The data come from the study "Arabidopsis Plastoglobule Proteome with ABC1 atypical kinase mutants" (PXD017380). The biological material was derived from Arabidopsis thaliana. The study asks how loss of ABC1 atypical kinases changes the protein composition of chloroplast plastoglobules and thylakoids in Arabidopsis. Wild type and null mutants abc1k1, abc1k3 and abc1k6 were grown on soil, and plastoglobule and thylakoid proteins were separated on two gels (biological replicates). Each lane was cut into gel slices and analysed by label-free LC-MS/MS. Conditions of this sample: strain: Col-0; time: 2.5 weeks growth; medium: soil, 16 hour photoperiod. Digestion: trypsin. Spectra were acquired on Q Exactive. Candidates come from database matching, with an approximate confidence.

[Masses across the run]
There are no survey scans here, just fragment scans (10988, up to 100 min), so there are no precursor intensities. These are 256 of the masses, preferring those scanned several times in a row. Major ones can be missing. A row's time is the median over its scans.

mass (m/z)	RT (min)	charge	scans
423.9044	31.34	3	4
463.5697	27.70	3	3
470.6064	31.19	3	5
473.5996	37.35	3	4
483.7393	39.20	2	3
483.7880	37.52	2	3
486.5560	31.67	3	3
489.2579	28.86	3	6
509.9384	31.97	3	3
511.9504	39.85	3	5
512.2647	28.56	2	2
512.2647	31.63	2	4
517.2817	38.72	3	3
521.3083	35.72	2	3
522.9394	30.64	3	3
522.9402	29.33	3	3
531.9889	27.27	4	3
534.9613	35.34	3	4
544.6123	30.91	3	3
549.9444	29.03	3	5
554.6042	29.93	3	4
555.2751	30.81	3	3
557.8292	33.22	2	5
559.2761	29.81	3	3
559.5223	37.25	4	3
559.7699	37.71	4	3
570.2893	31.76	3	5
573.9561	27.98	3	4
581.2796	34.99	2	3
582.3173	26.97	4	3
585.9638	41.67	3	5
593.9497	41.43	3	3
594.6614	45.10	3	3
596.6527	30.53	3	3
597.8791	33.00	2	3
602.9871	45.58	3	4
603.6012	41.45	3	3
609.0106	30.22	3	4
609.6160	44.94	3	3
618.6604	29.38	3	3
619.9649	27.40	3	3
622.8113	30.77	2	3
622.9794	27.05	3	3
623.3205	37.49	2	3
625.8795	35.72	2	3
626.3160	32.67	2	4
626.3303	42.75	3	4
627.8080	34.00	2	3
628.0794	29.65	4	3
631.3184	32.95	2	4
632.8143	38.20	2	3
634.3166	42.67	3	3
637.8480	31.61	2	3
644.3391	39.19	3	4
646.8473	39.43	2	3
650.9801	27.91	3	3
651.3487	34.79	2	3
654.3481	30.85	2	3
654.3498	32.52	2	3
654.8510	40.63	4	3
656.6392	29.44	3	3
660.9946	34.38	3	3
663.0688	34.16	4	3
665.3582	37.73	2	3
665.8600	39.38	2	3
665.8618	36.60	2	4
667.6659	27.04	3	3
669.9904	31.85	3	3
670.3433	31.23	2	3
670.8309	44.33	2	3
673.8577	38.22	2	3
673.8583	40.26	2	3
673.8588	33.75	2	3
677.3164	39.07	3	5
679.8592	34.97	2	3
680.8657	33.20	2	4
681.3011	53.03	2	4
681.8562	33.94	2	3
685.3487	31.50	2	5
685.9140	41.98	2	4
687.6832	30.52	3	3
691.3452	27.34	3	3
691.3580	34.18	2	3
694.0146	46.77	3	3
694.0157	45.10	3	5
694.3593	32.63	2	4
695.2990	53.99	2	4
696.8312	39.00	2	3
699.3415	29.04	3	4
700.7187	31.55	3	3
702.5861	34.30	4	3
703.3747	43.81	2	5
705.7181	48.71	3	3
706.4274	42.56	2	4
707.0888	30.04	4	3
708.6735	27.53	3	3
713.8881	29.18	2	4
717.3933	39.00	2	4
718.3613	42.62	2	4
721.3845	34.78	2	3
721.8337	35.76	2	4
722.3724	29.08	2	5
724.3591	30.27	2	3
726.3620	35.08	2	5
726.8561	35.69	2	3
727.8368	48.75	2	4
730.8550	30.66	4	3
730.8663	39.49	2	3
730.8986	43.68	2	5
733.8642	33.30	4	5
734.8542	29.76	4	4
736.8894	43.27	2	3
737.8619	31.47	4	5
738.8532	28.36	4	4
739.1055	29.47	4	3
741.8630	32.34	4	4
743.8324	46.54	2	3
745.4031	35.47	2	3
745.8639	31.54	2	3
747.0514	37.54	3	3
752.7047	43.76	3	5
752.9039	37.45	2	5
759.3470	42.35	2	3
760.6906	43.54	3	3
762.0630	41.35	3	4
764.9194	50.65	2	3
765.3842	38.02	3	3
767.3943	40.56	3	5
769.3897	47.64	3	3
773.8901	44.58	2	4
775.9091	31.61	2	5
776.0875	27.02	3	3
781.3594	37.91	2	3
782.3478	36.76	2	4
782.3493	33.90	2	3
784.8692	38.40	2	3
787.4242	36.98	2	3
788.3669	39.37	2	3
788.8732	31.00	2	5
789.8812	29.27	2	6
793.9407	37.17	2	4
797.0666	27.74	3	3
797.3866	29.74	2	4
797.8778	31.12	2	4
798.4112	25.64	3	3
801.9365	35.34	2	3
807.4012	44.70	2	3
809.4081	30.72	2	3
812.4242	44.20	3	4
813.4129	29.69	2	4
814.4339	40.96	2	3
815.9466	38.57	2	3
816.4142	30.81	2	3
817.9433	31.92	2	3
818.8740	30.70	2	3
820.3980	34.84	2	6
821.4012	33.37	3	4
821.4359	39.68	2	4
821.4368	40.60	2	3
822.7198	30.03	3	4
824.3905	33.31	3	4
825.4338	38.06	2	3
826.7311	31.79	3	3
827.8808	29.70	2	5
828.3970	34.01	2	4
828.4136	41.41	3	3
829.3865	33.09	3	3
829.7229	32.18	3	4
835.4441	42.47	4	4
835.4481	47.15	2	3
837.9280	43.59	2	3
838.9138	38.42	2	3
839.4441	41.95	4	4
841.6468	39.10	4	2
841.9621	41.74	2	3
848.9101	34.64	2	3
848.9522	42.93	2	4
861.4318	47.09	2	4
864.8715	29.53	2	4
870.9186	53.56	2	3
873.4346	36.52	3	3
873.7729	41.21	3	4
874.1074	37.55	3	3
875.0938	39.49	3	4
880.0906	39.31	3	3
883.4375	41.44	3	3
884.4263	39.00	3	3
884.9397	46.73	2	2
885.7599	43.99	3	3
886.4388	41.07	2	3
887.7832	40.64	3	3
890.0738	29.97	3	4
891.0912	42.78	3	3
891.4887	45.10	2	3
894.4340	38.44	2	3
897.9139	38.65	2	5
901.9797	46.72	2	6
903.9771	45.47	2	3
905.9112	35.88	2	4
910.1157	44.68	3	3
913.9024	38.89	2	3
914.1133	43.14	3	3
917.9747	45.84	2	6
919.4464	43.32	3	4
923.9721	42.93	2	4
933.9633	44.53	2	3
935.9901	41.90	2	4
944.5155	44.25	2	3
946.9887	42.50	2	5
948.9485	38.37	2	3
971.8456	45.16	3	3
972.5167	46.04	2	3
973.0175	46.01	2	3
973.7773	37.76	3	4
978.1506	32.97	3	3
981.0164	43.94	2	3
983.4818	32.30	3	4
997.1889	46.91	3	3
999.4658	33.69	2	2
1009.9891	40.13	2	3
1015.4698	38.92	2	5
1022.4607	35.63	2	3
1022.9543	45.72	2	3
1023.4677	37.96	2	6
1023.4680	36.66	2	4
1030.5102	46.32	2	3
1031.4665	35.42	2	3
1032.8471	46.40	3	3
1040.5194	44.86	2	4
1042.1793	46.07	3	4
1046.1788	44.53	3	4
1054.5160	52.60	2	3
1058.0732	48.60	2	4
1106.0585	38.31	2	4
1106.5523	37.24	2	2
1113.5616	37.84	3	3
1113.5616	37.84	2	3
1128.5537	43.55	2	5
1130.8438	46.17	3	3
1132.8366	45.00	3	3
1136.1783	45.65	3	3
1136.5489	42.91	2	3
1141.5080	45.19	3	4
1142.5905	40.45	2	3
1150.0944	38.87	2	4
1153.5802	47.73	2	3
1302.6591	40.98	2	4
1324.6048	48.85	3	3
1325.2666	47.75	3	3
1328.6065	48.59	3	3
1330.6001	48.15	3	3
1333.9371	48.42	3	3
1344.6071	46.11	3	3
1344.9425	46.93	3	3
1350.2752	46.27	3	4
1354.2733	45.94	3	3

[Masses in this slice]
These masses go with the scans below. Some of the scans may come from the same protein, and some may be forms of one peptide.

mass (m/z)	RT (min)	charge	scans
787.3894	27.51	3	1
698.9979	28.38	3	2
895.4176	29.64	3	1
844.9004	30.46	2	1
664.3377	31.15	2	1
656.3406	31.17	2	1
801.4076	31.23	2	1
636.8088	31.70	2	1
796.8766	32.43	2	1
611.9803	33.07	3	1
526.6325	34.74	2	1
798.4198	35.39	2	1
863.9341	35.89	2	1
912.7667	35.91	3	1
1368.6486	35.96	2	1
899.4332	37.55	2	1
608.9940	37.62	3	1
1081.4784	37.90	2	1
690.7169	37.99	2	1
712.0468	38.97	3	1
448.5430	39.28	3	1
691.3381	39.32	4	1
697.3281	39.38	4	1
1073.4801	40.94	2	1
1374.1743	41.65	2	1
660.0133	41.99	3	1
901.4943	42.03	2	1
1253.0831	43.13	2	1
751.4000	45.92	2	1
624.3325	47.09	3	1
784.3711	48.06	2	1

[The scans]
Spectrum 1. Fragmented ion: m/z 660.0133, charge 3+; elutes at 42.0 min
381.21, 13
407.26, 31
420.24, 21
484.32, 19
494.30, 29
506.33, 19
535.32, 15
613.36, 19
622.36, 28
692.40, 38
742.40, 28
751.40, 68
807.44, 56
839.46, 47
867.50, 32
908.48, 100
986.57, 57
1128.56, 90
ID: SPPVLQEVGYTDADVFIK [near certain, 99%]
From: Chloroplast processing peptidase (PLSP1, Q8H0W1)
Peak labels:
407.26 y3
506.33 y4
692.40 y6
807.44 y7
908.48 y8
1128.56 y10
381.21 b4
494.30 b5
622.36 b6
751.40 b7
535.32 internal PPVLQ

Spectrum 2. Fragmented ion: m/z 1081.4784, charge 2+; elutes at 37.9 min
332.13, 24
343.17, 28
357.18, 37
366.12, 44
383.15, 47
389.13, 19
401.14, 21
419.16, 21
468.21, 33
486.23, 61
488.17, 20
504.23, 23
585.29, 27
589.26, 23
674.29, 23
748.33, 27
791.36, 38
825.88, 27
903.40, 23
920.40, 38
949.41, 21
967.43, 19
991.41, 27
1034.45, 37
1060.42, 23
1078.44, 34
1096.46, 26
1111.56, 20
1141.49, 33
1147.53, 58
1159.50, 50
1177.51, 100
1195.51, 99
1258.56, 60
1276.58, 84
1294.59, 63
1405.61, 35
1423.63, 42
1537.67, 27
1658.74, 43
ID: VETSSPM[+15.9949]SSSSVVENLEYNS [very likely, 90%]
From: Probable plastid-lipid-associated protein 9, chloroplastic (PAP9, Q9M2P7)
Peak labels:
383.15 y3
967.43 y8
1658.74 y15
504.23 b5
748.33 b7
1096.46 b11
1195.51 b12
1294.59 b13
1423.63 b14
1537.67 b15
366.12 y3-NH3
949.41 y8-H2O
486.23 b5-H2O
991.41 b10-H2O
1078.44 b11-H2O
1177.51 b12-H2O
1276.58 b13-H2O
1405.61 b14-H2O
332.13 internal SPM[+15.9949]
357.18 internal ENL
419.16 internal SSPM[+15.9949]

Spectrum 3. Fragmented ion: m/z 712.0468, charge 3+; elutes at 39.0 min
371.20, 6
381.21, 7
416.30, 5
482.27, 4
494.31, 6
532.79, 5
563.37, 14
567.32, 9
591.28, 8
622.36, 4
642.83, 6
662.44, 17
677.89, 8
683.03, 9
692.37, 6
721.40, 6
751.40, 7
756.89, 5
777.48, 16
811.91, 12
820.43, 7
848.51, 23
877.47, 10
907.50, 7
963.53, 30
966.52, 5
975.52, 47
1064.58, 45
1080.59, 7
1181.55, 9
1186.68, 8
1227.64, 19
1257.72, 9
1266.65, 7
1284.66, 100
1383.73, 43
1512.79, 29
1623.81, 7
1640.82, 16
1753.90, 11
Relative to scan 1, the neutral mass is about 156.10 Da heavier. Shared peaks include that scan's b4, b5, b6 and b7. Moved by the same mass: scan 1's y3 to 563.37 (y4 here), y4 to 662.44 (y5 here), y6 to 848.51 (y7 here), y7 to 963.53 (y8 here), y8 to 1064.58 (y9 here).
ID: SPPVLQEVGYTDADVFIKR [near certain, 99%]
From: Chloroplast processing peptidase (PLSP1, Q8H0W1)
Peak labels:
416.30 y3
563.37 y4
662.44 y5
777.48 y6
848.51 y7
963.53 y8
482.27 y8^2
1064.58 y9
532.79 y9^2
1227.64 y10
1284.66 y11
642.83 y11^2
1383.73 y12
692.37 y12^2
1512.79 y13
756.89 y13^2
1640.82 y14
1753.90 y15
877.47 y15^2
975.52 y17^2
381.21 b4
494.31 b5
622.36 b6
751.40 b7
907.50 b9
1266.65 y11-H2O
1623.81 y14-NH3
811.91 y14-H2O^2
966.52 y17-H2O^2
371.20 internal LQE
567.32 internal PVLQE

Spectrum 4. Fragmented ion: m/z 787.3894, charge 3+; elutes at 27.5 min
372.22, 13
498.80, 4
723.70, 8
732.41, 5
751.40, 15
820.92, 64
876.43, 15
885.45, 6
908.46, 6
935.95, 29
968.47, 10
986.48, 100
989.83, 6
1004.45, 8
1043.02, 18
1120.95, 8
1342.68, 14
ID: SSTITTEPNSPIKEEDASTPQK [very likely, 90%]
From: hypothetical protein (AT9943_LOCUS7030, A0A7G2EB12)
Peak labels:
1004.45 y9
1342.68 y12
820.92 y15^2
935.95 y17^2
986.48 y18^2
1043.02 y19^2
876.43 y16-H2O^2

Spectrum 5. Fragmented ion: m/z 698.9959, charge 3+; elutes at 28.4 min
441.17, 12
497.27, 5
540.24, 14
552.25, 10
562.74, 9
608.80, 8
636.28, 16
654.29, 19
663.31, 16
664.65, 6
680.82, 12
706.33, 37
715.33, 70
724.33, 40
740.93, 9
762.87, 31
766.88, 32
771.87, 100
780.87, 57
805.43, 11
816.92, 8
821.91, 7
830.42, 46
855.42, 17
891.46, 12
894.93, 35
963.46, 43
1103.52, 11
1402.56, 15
ID: ESSHVNPQSHLGSSLVENSS [near certain, 99%]
From: Probable UMP-CMP kinase 2 (UMK2, Q6NMK6)
Peak labels:
441.17 b4
540.24 b5
654.29 b6
552.25 b10^2
608.80 b11^2
680.82 b13^2
724.33 b14^2
780.87 b15^2
830.42 b16^2
894.93 b17^2
636.28 b6-H2O
715.33 b14-H2O^2
771.87 b15-H2O^2
821.91 b16-NH3^2

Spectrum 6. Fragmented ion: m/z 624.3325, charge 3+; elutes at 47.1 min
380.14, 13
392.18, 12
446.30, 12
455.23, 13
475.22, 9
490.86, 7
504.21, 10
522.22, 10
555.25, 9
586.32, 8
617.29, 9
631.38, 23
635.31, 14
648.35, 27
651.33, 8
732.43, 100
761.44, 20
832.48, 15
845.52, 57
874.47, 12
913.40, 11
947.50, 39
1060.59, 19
ID: AASEYLYDILTNASVIK [very likely, 90%]
From: Signal recognition particle receptor subunit beta (MSF3.15, A0A1P8AY88)
Peak labels:
446.30 y4
631.38 y6
732.43 y7
845.52 y8
522.22 b5
635.31 b6
913.40 b8
504.21 b5-H2O
617.29 b6-H2O
555.25 internal YLYD

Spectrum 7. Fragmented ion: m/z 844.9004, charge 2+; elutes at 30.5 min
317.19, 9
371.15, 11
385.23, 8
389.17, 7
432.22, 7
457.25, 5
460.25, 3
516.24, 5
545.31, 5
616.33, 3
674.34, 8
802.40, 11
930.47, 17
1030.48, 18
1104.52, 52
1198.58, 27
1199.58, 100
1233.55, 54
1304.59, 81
ID: AAEIAEC[+71.0371]QQEIDAAR [very likely, 90%]
From: Homer protein (AXX17_At4g27900, A0A178UWF6)
Peak labels:
317.19 y3
432.22 y4
545.31 y5
674.34 y6
802.40 y7
930.47 y8
1104.52 y9
1233.55 y10
1304.59 y11

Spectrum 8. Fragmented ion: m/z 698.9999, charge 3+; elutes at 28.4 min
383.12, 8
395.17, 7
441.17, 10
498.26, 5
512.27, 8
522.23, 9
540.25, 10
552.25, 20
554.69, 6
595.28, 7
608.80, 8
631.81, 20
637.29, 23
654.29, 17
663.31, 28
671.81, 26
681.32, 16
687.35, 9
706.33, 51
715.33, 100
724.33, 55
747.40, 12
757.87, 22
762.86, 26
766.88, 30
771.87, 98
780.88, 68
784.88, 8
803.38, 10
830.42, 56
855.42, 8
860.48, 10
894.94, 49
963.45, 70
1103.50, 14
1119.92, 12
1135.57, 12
The same precursor as scan 5 and at about the same time. Shared peaks include scan 5's b5, b6, b10^2, b11^2, b14^2, b15^2, b16^2 and b17^2.
ID: ESSHVNPQSHLGSSLVENSS [near certain, 99%]
From: Probable UMP-CMP kinase 2 (UMK2, Q6NMK6)
Peak labels:
441.17 b4
540.25 b5
654.29 b6
1103.50 b10
552.25 b10^2
608.80 b11^2
637.29 b12^2
724.33 b14^2
780.88 b15^2
830.42 b16^2
894.94 b17^2
522.23 b5-H2O
671.81 b13-H2O^2
715.33 b14-H2O^2
771.87 b15-H2O^2

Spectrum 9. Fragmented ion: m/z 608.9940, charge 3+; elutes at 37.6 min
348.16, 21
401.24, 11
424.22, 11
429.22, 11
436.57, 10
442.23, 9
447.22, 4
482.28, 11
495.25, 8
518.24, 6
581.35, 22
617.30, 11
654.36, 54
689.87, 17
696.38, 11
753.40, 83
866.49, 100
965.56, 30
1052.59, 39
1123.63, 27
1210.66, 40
ID: EAFVAPSASVIGDVHIGR [near certain, 99%]
From: Gamma carbonic anhydrase 1, mitochondrial (GAMMACA1, Q9FWR5)
Peak labels:
482.28 y4
581.35 y5
696.38 y6
753.40 y7
866.49 y8
965.56 y9
1052.59 y10
1123.63 y11
1210.66 y12
654.36 y13^2
689.87 y14^2
348.16 b3
442.23 internal PSASV

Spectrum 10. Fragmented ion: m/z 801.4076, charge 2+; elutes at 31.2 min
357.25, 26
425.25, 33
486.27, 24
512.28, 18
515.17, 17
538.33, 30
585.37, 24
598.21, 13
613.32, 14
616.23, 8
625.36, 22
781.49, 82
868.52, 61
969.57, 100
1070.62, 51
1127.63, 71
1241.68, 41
ID: ASSDNGTTSPVVEIPK [near certain, 99%]
From: Light-harvesting complex-like protein 3 isotype 2, chloroplastic (LIL3.2, Q6NKS4)
Peak labels:
357.25 y3
585.37 y5
781.49 y7
868.52 y8
969.57 y9
1070.62 y10
1127.63 y11
1241.68 y12
515.17 b6-NH3
616.23 b7-NH3
425.25 internal PVVE
538.33 internal PVVEI

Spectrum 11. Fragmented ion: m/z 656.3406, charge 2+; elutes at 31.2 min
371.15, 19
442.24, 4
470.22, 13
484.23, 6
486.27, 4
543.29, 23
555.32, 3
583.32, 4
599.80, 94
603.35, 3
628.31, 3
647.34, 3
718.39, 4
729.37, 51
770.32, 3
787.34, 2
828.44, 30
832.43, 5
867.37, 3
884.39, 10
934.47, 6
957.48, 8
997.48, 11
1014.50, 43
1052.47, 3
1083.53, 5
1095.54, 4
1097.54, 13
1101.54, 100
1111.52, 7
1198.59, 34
ID: IPSGEVWGGNPAK [near certain, 99%]
From: Gamma carbonic anhydrase 2, mitochondrial (GAMMACA2, Q9C6B3) (or a close relative)
Peak labels:
486.27 y5
543.29 y6
729.37 y7
828.44 y8
957.48 y9
1014.50 y10
1101.54 y11
1198.59 y12
599.80 y12^2
997.48 b10
1083.53 y11-H2O
647.34 p-H2O^2

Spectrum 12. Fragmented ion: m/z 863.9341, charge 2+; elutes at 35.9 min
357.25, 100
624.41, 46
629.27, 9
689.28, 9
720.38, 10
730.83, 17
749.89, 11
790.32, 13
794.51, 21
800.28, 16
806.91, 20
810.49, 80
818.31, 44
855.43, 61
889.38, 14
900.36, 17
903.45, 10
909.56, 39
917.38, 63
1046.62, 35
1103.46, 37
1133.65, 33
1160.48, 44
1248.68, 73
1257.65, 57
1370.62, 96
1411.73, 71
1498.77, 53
ID: NNSYDSHVWGPLPLK [near certain, 99%]
From: Chloroplast processing peptidase (PLSP1, Q8H0W1)
Peak labels:
357.25 y3
624.41 y6
810.49 y7
909.56 y8
1046.62 y9
1133.65 y10
1248.68 y11
1411.73 y12
1498.77 y13
749.89 y13^2
806.91 y14^2
818.31 b7
917.38 b8
1103.46 b9
1160.48 b10
629.27 b11^2
1370.62 b12
790.32 a7
889.38 a8
855.43 p-NH3^2

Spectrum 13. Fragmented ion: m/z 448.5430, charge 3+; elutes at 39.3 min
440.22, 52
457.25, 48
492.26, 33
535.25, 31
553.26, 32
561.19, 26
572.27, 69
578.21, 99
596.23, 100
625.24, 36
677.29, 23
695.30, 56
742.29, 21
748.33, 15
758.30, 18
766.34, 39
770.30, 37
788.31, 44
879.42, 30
ID: VYSDLAVDYFK with an aluminium ion in place of three protons (+23.958 Da); the site is not settled [very likely, 90%]
From: PGR5-like protein 1A, chloroplastic (PGRL1A, Q8H112)
Peak labels:
457.25 y3
596.23 y4
695.30 y5
766.34 y6
879.42 y7
440.22 y7^2
578.21 y4-H2O
677.29 y5-H2O
748.33 y6-H2O

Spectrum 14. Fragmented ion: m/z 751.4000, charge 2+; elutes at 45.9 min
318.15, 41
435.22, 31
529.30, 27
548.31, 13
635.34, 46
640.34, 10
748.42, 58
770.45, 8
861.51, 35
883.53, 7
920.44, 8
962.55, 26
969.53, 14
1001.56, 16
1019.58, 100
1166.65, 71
ID: TSFFGTILSISSGGK [near certain, 99%]
From: PGR5-like protein 1A, chloroplastic (PGRL1A, Q8H112)
Peak labels:
435.22 y5
548.31 y6
635.34 y7
748.42 y8
861.51 y9
962.55 y10
1019.58 y11
1166.65 y12
1001.56 y11-H2O
318.15 b3-H2O

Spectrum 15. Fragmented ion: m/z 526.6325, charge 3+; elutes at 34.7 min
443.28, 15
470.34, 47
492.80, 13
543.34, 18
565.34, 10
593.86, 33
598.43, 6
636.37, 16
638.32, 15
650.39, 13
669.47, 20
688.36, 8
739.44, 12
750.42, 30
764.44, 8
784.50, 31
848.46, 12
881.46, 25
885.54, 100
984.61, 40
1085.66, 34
ID: YDITTVTDAKPLIK [near certain, 99%]
From: Granule-bound starch synthase 1, chloroplastic/amyloplastic (GBSS1, Q9MAQ0)
Peak labels:
470.34 y4
598.43 y5
669.47 y6
784.50 y7
885.54 y8
443.28 y8^2
984.61 y9
492.80 y9^2
1085.66 y10
543.34 y10^2
593.86 y11^2
650.39 y12^2

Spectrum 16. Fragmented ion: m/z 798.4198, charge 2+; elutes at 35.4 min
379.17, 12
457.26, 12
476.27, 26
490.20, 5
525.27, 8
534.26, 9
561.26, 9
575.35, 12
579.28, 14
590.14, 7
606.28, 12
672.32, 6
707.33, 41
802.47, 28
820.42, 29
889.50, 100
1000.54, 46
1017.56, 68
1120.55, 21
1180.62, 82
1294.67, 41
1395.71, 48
ID: SITNYQSINVDTLK [near certain, 99%]
From: Probable plastid-lipid-associated protein 4, chloroplastic (PAP4, Q9LU85)
Peak labels:
476.27 y4
575.35 y5
802.47 y7
889.50 y8
1017.56 y9
1180.62 y10
1294.67 y11
1395.71 y12
579.28 b5
707.33 b6
1120.55 b10
1000.54 y9-NH3
561.26 b5-H2O

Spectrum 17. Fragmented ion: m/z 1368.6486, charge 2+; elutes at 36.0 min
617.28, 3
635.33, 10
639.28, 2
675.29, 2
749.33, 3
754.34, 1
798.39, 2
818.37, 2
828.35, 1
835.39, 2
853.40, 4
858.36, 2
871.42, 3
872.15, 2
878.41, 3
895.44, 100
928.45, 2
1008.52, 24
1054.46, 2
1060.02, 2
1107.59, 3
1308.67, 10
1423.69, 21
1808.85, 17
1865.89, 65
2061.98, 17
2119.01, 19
ID: ATTEQSGPVGGDNVDSNVLPYC[+71.0371]SINK [long shot, 35%]
From: PGR5-like protein 1A, chloroplastic (PGRL1A, Q8H112), if the peptide is right
Peak labels:
635.33 y5
798.39 y6
895.44 y7
1008.52 y8
1107.59 y9
1308.67 y11
1423.69 y12
1808.85 y16
1865.89 y17
2061.98 y19
2119.01 y20
1060.02 y20^2
675.29 b7
871.42 b9
928.45 b10
878.41 y7-NH3
754.34 b8-H2O
853.40 b9-H2O
749.33 internal PYC[+71.0371]SIN

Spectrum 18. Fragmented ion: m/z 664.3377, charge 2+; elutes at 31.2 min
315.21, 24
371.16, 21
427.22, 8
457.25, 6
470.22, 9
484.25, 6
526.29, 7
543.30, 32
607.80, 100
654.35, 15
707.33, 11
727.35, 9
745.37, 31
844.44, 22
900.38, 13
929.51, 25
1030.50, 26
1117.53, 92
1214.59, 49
Compared with scan 11, the neutral mass is about 15.99 Da heavier. Recurring here: scan 11's y6. Moved by the same mass: that scan's y7 to 745.37, y8 to 844.44, y10 to 1030.50, y11 to 1117.53, y12 to 1214.59.
ID: IPSGEVW[+15.9949]GGNPAK [likely, 75%]
From: Gamma carbonic anhydrase 2, mitochondrial (GAMMACA2, Q9C6B3) (or a close relative), if the peptide is right
Peak labels:
543.30 y6
745.37 y7
844.44 y8
1030.50 y10
1117.53 y11
1214.59 y12
607.80 y12^2
484.25 b5
371.16 internal PSGE

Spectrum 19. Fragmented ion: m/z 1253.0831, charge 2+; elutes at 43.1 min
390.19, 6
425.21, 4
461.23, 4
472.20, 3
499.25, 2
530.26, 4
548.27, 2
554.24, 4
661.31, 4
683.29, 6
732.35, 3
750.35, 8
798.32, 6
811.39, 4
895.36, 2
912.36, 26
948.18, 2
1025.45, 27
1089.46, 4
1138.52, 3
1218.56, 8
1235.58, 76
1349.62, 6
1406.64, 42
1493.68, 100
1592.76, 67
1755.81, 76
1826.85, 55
ID: FLEASMAYVSGNPILNDEEYDK [near certain, 99%]
From: PGR5-like protein 1A, chloroplastic (PGRL1A, Q8H112)
Peak labels:
425.21 y3
554.24 y4
683.29 y5
798.32 y6
912.36 y7
1025.45 y8
1138.52 y9
1235.58 y10
1349.62 y11
1406.64 y12
1493.68 y13
1592.76 y14
1755.81 y15
1826.85 y16
548.27 b5
750.35 b7
1218.56 y10-NH3
530.26 b5-H2O
661.31 b6-H2O
732.35 b7-H2O
472.20 internal LNDE

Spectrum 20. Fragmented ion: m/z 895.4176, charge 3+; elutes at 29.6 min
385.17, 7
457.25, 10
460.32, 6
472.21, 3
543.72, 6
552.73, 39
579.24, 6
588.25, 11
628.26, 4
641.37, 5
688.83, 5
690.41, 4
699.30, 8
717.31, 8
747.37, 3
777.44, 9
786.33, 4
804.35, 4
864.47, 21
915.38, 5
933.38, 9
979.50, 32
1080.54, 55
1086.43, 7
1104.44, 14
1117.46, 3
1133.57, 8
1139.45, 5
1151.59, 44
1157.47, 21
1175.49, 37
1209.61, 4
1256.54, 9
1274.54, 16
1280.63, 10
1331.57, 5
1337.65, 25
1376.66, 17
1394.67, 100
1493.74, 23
ID: no confident match

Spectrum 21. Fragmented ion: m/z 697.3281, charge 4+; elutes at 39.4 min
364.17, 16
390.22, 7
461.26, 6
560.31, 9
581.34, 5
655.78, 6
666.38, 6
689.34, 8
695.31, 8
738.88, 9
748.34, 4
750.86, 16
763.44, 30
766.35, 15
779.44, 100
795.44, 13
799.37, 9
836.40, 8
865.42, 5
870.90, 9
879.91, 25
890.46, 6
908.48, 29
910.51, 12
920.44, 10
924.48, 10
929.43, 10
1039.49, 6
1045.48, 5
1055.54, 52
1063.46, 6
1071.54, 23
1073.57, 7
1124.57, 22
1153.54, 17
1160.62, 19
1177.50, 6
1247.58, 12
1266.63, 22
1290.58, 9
ID: FLEASM[+15.9949]AYVSGNPILNDEEYDKLK and an aluminium ion in place of three protons (+23.958 Da), position not fixed by the fragments [very likely, 90%]
From: PGR5-like protein 1A, chloroplastic (PGRL1A, Q8H112)
Peak labels:
666.38 y5
795.44 y6
924.48 y7
1063.46 y8
1177.50 y9
1290.58 y10
750.86 y12^2
836.40 y14^2
879.91 y15^2
929.43 y16^2
695.31 b6
766.35 b7
799.37 y13-NH3^2
870.90 y15-H2O^2
920.44 y16-H2O^2
748.34 b7-H2O

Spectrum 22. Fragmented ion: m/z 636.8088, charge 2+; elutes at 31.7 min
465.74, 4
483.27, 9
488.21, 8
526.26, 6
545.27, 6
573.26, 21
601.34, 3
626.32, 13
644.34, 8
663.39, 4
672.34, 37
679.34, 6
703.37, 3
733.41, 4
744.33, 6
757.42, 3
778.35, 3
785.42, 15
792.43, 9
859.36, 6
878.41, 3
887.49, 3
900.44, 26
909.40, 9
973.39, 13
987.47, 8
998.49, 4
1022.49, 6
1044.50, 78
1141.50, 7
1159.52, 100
ID: IDGSDIVS[+27.9949]EGPR [very likely, 85%]
From: PGR5-like protein 1A, chloroplastic (PGRL1A, Q8H112)
Peak labels:
573.26 y5
672.34 y6
785.42 y7
900.44 y8
987.47 y9
1044.50 y10
1159.52 y11
1141.50 y11-H2O

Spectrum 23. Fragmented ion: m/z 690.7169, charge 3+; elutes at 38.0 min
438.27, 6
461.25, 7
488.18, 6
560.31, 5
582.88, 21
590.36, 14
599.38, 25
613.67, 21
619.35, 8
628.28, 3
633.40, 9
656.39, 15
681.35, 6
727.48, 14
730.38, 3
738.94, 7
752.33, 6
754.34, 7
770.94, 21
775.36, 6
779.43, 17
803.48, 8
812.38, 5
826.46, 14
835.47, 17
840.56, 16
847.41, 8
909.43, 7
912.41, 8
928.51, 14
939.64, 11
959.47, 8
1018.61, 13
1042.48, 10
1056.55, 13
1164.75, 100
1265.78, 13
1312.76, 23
ID: TLWEM[+15.9949]QTPQVIKPELLK [near certain, 99%]
From: 2-C-methyl-D-erythritol 4-phosphate cytidylyltransferase, chloroplastic (ISPD, P69834)
Peak labels:
599.38 y5
727.48 y6
840.56 y7
939.64 y8
1164.75 y10
582.88 y10^2
1265.78 y11
633.40 y11^2
770.94 y13^2
835.47 y14^2
928.51 y15^2
619.35 y15^3
826.46 y14-H2O^2
438.27 internal PQVI

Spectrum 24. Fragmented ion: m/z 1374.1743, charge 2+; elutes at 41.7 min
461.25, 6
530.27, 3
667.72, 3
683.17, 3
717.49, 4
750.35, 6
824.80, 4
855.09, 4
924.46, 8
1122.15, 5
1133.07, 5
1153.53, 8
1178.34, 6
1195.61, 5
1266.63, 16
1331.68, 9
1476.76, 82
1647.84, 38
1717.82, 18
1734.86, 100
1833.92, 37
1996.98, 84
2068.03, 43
ID: FLEASMAYVSGNPILNDEEYDKLK isolated at M+1 [very likely, 90%]
From: PGR5-like protein 1A, chloroplastic (PGRL1A, Q8H112)
Peak labels:
924.46 y7
1153.53 y9
1266.63 y10
1476.76 y12
1647.84 y14
1734.86 y15
1833.92 y16
1996.98 y17
2068.03 y18
461.25 b4
750.35 b7
1717.82 y15-NH3
530.27 b5-H2O

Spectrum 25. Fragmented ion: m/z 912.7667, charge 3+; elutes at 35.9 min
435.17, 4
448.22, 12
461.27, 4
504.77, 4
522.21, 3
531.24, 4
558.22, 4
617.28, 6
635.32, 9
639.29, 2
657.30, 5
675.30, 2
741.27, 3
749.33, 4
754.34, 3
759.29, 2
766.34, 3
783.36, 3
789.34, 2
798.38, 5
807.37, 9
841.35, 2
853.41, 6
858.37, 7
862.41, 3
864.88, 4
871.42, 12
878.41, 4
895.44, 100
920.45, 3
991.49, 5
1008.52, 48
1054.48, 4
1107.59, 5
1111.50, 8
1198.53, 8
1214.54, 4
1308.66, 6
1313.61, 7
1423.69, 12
ID: ATTEQSGPVGGDNVDSNVLPYC[+71.0371]SINK [toss-up, 40%]
From: PGR5-like protein 1A, chloroplastic (PGRL1A, Q8H112), if the peptide is right
Peak labels:
461.27 y4
635.32 y5
798.38 y6
895.44 y7
448.22 y7^2
1008.52 y8
504.77 y8^2
1107.59 y9
1308.66 y11
1423.69 y12
531.24 b5
675.30 b7
871.42 b9
1214.54 b13
1313.61 b14
878.41 y7-NH3
991.49 y8-NH3
657.30 b7-H2O
754.34 b8-H2O
853.41 b9-H2O
435.17 internal PYC[+71.0371]
522.21 internal PYC[+71.0371]S
749.33 internal PYC[+71.0371]SIN

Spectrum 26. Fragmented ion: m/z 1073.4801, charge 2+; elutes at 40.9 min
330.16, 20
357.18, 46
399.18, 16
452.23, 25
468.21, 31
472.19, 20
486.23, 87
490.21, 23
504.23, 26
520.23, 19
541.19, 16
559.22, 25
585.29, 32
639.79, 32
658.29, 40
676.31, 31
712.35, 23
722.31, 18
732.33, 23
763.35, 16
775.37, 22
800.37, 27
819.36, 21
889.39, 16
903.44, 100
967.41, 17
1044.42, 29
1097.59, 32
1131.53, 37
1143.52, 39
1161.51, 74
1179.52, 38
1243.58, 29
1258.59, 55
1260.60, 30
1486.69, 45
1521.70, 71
Relative to scan 2, the neutral mass is about 16.00 Da lighter. The peaks in common include scan 2's b5. Shifted by that mass: that scan's b7 to 732.33, b12 to 1179.52, b15 to 1521.70.
ID: VETSSPMSSSSVVENLEYNS [very likely, 90%]
From: Probable plastid-lipid-associated protein 9, chloroplastic (PAP9, Q9M2P7)
Peak labels:
330.16 b3
504.23 b5
732.33 b7
819.36 b8
1179.52 b12
1521.70 b15
722.31 y6-NH3
1161.51 b12-H2O
1260.60 b13-H2O

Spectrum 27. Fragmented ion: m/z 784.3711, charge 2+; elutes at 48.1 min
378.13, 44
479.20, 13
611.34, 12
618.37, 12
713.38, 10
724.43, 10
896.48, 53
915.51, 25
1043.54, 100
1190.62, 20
ID: DDFFFGDISTLYK [very likely, 90%]
From: Mitochondrial outer membrane protein porin 4 (VDAC4, Q9FKM2)
Peak labels:
611.34 y5
724.43 y6
896.48 y8
1043.54 y9
1190.62 y10
378.13 b3

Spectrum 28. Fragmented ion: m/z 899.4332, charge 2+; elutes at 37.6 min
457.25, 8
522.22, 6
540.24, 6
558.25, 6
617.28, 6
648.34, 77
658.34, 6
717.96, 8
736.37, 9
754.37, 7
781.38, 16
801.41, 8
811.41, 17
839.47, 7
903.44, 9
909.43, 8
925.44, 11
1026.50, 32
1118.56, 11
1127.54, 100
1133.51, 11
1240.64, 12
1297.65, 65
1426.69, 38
ID: EELEGLTTNYPEQFK [near certain, 99%]
From: NADH--cytochrome b5 reductase 1 (CBR1, Q9ZNT1)
Peak labels:
648.34 y5
811.41 y6
925.44 y7
1026.50 y8
1127.54 y9
1240.64 y10
1297.65 y11
1426.69 y12
558.25 b5
540.24 b5-H2O
754.37 b7-H2O
1133.51 b10-NH3

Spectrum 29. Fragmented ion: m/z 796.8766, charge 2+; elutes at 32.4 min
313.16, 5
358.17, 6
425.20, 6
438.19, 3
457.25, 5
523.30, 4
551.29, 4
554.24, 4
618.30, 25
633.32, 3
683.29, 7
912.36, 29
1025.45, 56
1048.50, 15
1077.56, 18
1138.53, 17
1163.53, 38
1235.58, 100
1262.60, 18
Relative to scan 19, the neutral mass is about 912.41 Da lighter. Recurring here: scan 19's y3, y4, y5, y7, y8, y9 and y10.
ID: VSGNPILNDEEYDK [near certain, 99%]
From: PGR5-like protein 1A, chloroplastic (PGRL1A, Q8H112)
Peak labels:
425.20 y3
554.24 y4
683.29 y5
912.36 y7
1025.45 y8
1138.53 y9
1235.58 y10
618.30 y10^2
358.17 b4
551.29 b6-NH3

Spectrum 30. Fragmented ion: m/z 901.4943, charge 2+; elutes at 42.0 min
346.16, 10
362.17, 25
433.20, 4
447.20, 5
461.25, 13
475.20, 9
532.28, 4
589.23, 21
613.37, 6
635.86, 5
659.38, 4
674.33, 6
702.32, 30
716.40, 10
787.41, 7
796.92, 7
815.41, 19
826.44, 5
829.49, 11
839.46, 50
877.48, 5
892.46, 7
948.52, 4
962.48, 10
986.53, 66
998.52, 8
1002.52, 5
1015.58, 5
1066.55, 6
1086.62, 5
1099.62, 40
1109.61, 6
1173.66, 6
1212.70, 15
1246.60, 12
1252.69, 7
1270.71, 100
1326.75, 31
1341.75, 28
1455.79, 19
ID: DVFVAPSASVIGDVQIGK [near certain, 99%]
From: Gamma carbonic anhydrase 2, mitochondrial (GAMMACA2, Q9C6B3)
Peak labels:
659.38 y6
716.40 y7
829.49 y8
1015.58 y10
1086.62 y11
1173.66 y12
1270.71 y13
635.86 y13^2
1341.75 y14
362.17 b3
461.25 b4
532.28 b5
787.41 b8
1252.69 y13-H2O

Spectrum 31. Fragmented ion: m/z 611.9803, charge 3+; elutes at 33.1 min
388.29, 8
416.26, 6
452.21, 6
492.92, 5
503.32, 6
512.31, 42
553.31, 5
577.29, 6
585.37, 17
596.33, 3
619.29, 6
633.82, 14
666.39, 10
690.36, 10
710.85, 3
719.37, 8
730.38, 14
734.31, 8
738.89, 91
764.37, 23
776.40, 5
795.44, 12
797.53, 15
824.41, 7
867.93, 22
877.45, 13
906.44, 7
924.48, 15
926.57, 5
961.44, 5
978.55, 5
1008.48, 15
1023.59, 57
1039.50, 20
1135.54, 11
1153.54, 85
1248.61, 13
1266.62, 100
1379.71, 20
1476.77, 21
Relative to scan 29, the neutral mass is about 241.18 Da heavier. Moved by the same mass: that scan's y3 to 666.39 (y5 here), y5 to 924.48 (y7 here), y7 to 1153.54 (y9 here), y8 to 1266.62 (y10 here), y9 to 1379.71 (y11 here).
ID: VSGNPILNDEEYDKLK [near certain, 99%]
From: PGR5-like protein 1A, chloroplastic (PGRL1A, Q8H112)
Peak labels:
388.29 y3
503.32 y4
666.39 y5
924.48 y7
1153.54 y9
1266.62 y10
633.82 y10^2
1379.71 y11
690.36 y11^2
1476.77 y12
738.89 y12^2
824.41 y14^2
867.93 y15^2
795.44 b8
1039.50 b10
906.44 y7-H2O
1135.54 y9-H2O
1248.61 y10-H2O
730.38 y12-NH3^2

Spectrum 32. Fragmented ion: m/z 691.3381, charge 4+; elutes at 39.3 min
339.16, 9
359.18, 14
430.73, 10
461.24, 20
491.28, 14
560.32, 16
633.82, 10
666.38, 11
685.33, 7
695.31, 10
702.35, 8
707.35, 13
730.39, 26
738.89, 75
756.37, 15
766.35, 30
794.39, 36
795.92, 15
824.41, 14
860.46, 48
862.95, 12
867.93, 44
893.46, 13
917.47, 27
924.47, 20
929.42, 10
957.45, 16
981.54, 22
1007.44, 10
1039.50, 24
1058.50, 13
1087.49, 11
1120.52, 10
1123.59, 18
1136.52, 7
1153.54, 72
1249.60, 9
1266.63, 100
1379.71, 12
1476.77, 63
Against scan 21, the neutral mass is about 23.96 Da lighter. Shared peaks include scan 21's b6, b7, y5 and y7. Shifted by that mass, divided by the ion's charge: that scan's y8 to 1039.50, y9 to 1153.54, y10 to 1266.63, y12^2 to 738.89, y14^2 to 824.41.
ID: FLEASM[+15.9949]AYVSGNPILNDEEYDKLK [near certain, 99%]
From: PGR5-like protein 1A, chloroplastic (PGRL1A, Q8H112)
Peak labels:
666.38 y5
924.47 y7
1039.50 y8
1153.54 y9
1266.63 y10
633.82 y10^2
1379.71 y11
1476.77 y12
738.89 y12^2
795.92 y13^2
824.41 y14^2
867.93 y15^2
917.47 y16^2
461.24 b4
695.31 b6
766.35 b7
929.42 b8
1136.52 y9-NH3
1249.60 y10-NH3
702.35 b7-CH4SO

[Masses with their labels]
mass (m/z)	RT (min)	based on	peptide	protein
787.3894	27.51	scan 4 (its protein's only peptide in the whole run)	SSTITTEPNSPIKEEDASTPQK	hypothetical protein (A0A7G2EB12) (rests on one peptide)
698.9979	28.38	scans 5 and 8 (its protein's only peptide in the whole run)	ESSHVNPQSHLGSSLVENSS	UMK2 (rests on one peptide)
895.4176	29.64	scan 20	unknown	-
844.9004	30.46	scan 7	AAEIAEC[+71.0371]QQEIDAAR	Homer protein (A0A178UWF6)
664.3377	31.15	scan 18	IPSGEVW[+15.9949]GGNPAK (uncertain)	GAMMACA2 (or a close relative), if the peptide is right
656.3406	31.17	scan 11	IPSGEVWGGNPAK	GAMMACA2 (or a close relative)
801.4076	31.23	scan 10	ASSDNGTTSPVVEIPK	LIL3.2
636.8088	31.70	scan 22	IDGSDIVS[+27.9949]EGPR	PGRL1A
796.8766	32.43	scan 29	VSGNPILNDEEYDK	PGRL1A
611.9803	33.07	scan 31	VSGNPILNDEEYDKLK	PGRL1A
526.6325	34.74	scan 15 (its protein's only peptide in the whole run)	YDITTVTDAKPLIK	GBSS1 (rests on one peptide)
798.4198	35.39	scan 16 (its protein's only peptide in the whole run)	SITNYQSINVDTLK	PAP4 (rests on one peptide)
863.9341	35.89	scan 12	NNSYDSHVWGPLPLK	PLSP1
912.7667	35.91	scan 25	ATTEQSGPVGGDNVDSNVLPYC[+71.0371]SINK (only a guess)	PGRL1A, if the peptide is right
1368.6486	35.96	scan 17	ATTEQSGPVGGDNVDSNVLPYC[+71.0371]SINK (only a guess)	PGRL1A, if the peptide is right
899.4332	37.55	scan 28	EELEGLTTNYPEQFK	CBR1
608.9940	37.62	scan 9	EAFVAPSASVIGDVHIGR	GAMMACA1
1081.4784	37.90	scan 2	VETSSPM[+15.9949]SSSSVVENLEYNS	PAP9
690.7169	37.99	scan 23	TLWEM[+15.9949]QTPQVIKPELLK	ISPD
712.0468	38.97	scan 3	SPPVLQEVGYTDADVFIKR	PLSP1
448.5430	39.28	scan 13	VYSDLAVDYFK, carrying an aluminium ion in place of three protons (+23.958 Da) at an undetermined site	PGRL1A
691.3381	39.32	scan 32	FLEASM[+15.9949]AYVSGNPILNDEEYDKLK	PGRL1A
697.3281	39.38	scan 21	FLEASM[+15.9949]AYVSGNPILNDEEYDKLK with an aluminium ion in place of three protons (+23.958 Da); the site is not settled	PGRL1A
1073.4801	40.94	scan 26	VETSSPMSSSSVVENLEYNS	PAP9
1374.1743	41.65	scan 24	FLEASMAYVSGNPILNDEEYDKLK isolated at M+1	PGRL1A
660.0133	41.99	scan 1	SPPVLQEVGYTDADVFIK	PLSP1
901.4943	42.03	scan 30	DVFVAPSASVIGDVQIGK	GAMMACA2
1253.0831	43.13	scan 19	FLEASMAYVSGNPILNDEEYDK	PGRL1A
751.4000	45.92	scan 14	TSFFGTILSISSGGK	PGRL1A
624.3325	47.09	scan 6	AASEYLYDILTNASVIK	MSF3.15
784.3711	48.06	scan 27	DDFFFGDISTLYK	VDAC4

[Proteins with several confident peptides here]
- Scans 1, 3 and 12: 3 peptides of Chloroplast processing peptidase (PLSP1, Q8H0W1). These scans cover residues 175-193 and 247-261 of its 291 residues.
- Scans 11 and 30: 2 peptides of Gamma carbonic anhydrase 2, mitochondrial (GAMMACA2, Q9C6B3). These scans cover residues 58-75 and 175-187 of its 278 residues. 1 of the peptides could also come from a close relative. Scan 18 may belong here too.
- Scans 13, 14, 19, 21, 22, 24, 29, 31 and 32: 7 peptides of PGR5-like protein 1A, chloroplastic (PGRL1A, Q8H112). These scans cover residues 143-166, 171-182, 190-200 and 280-294 of its 324 residues. Scans 17 and 25 may belong here too.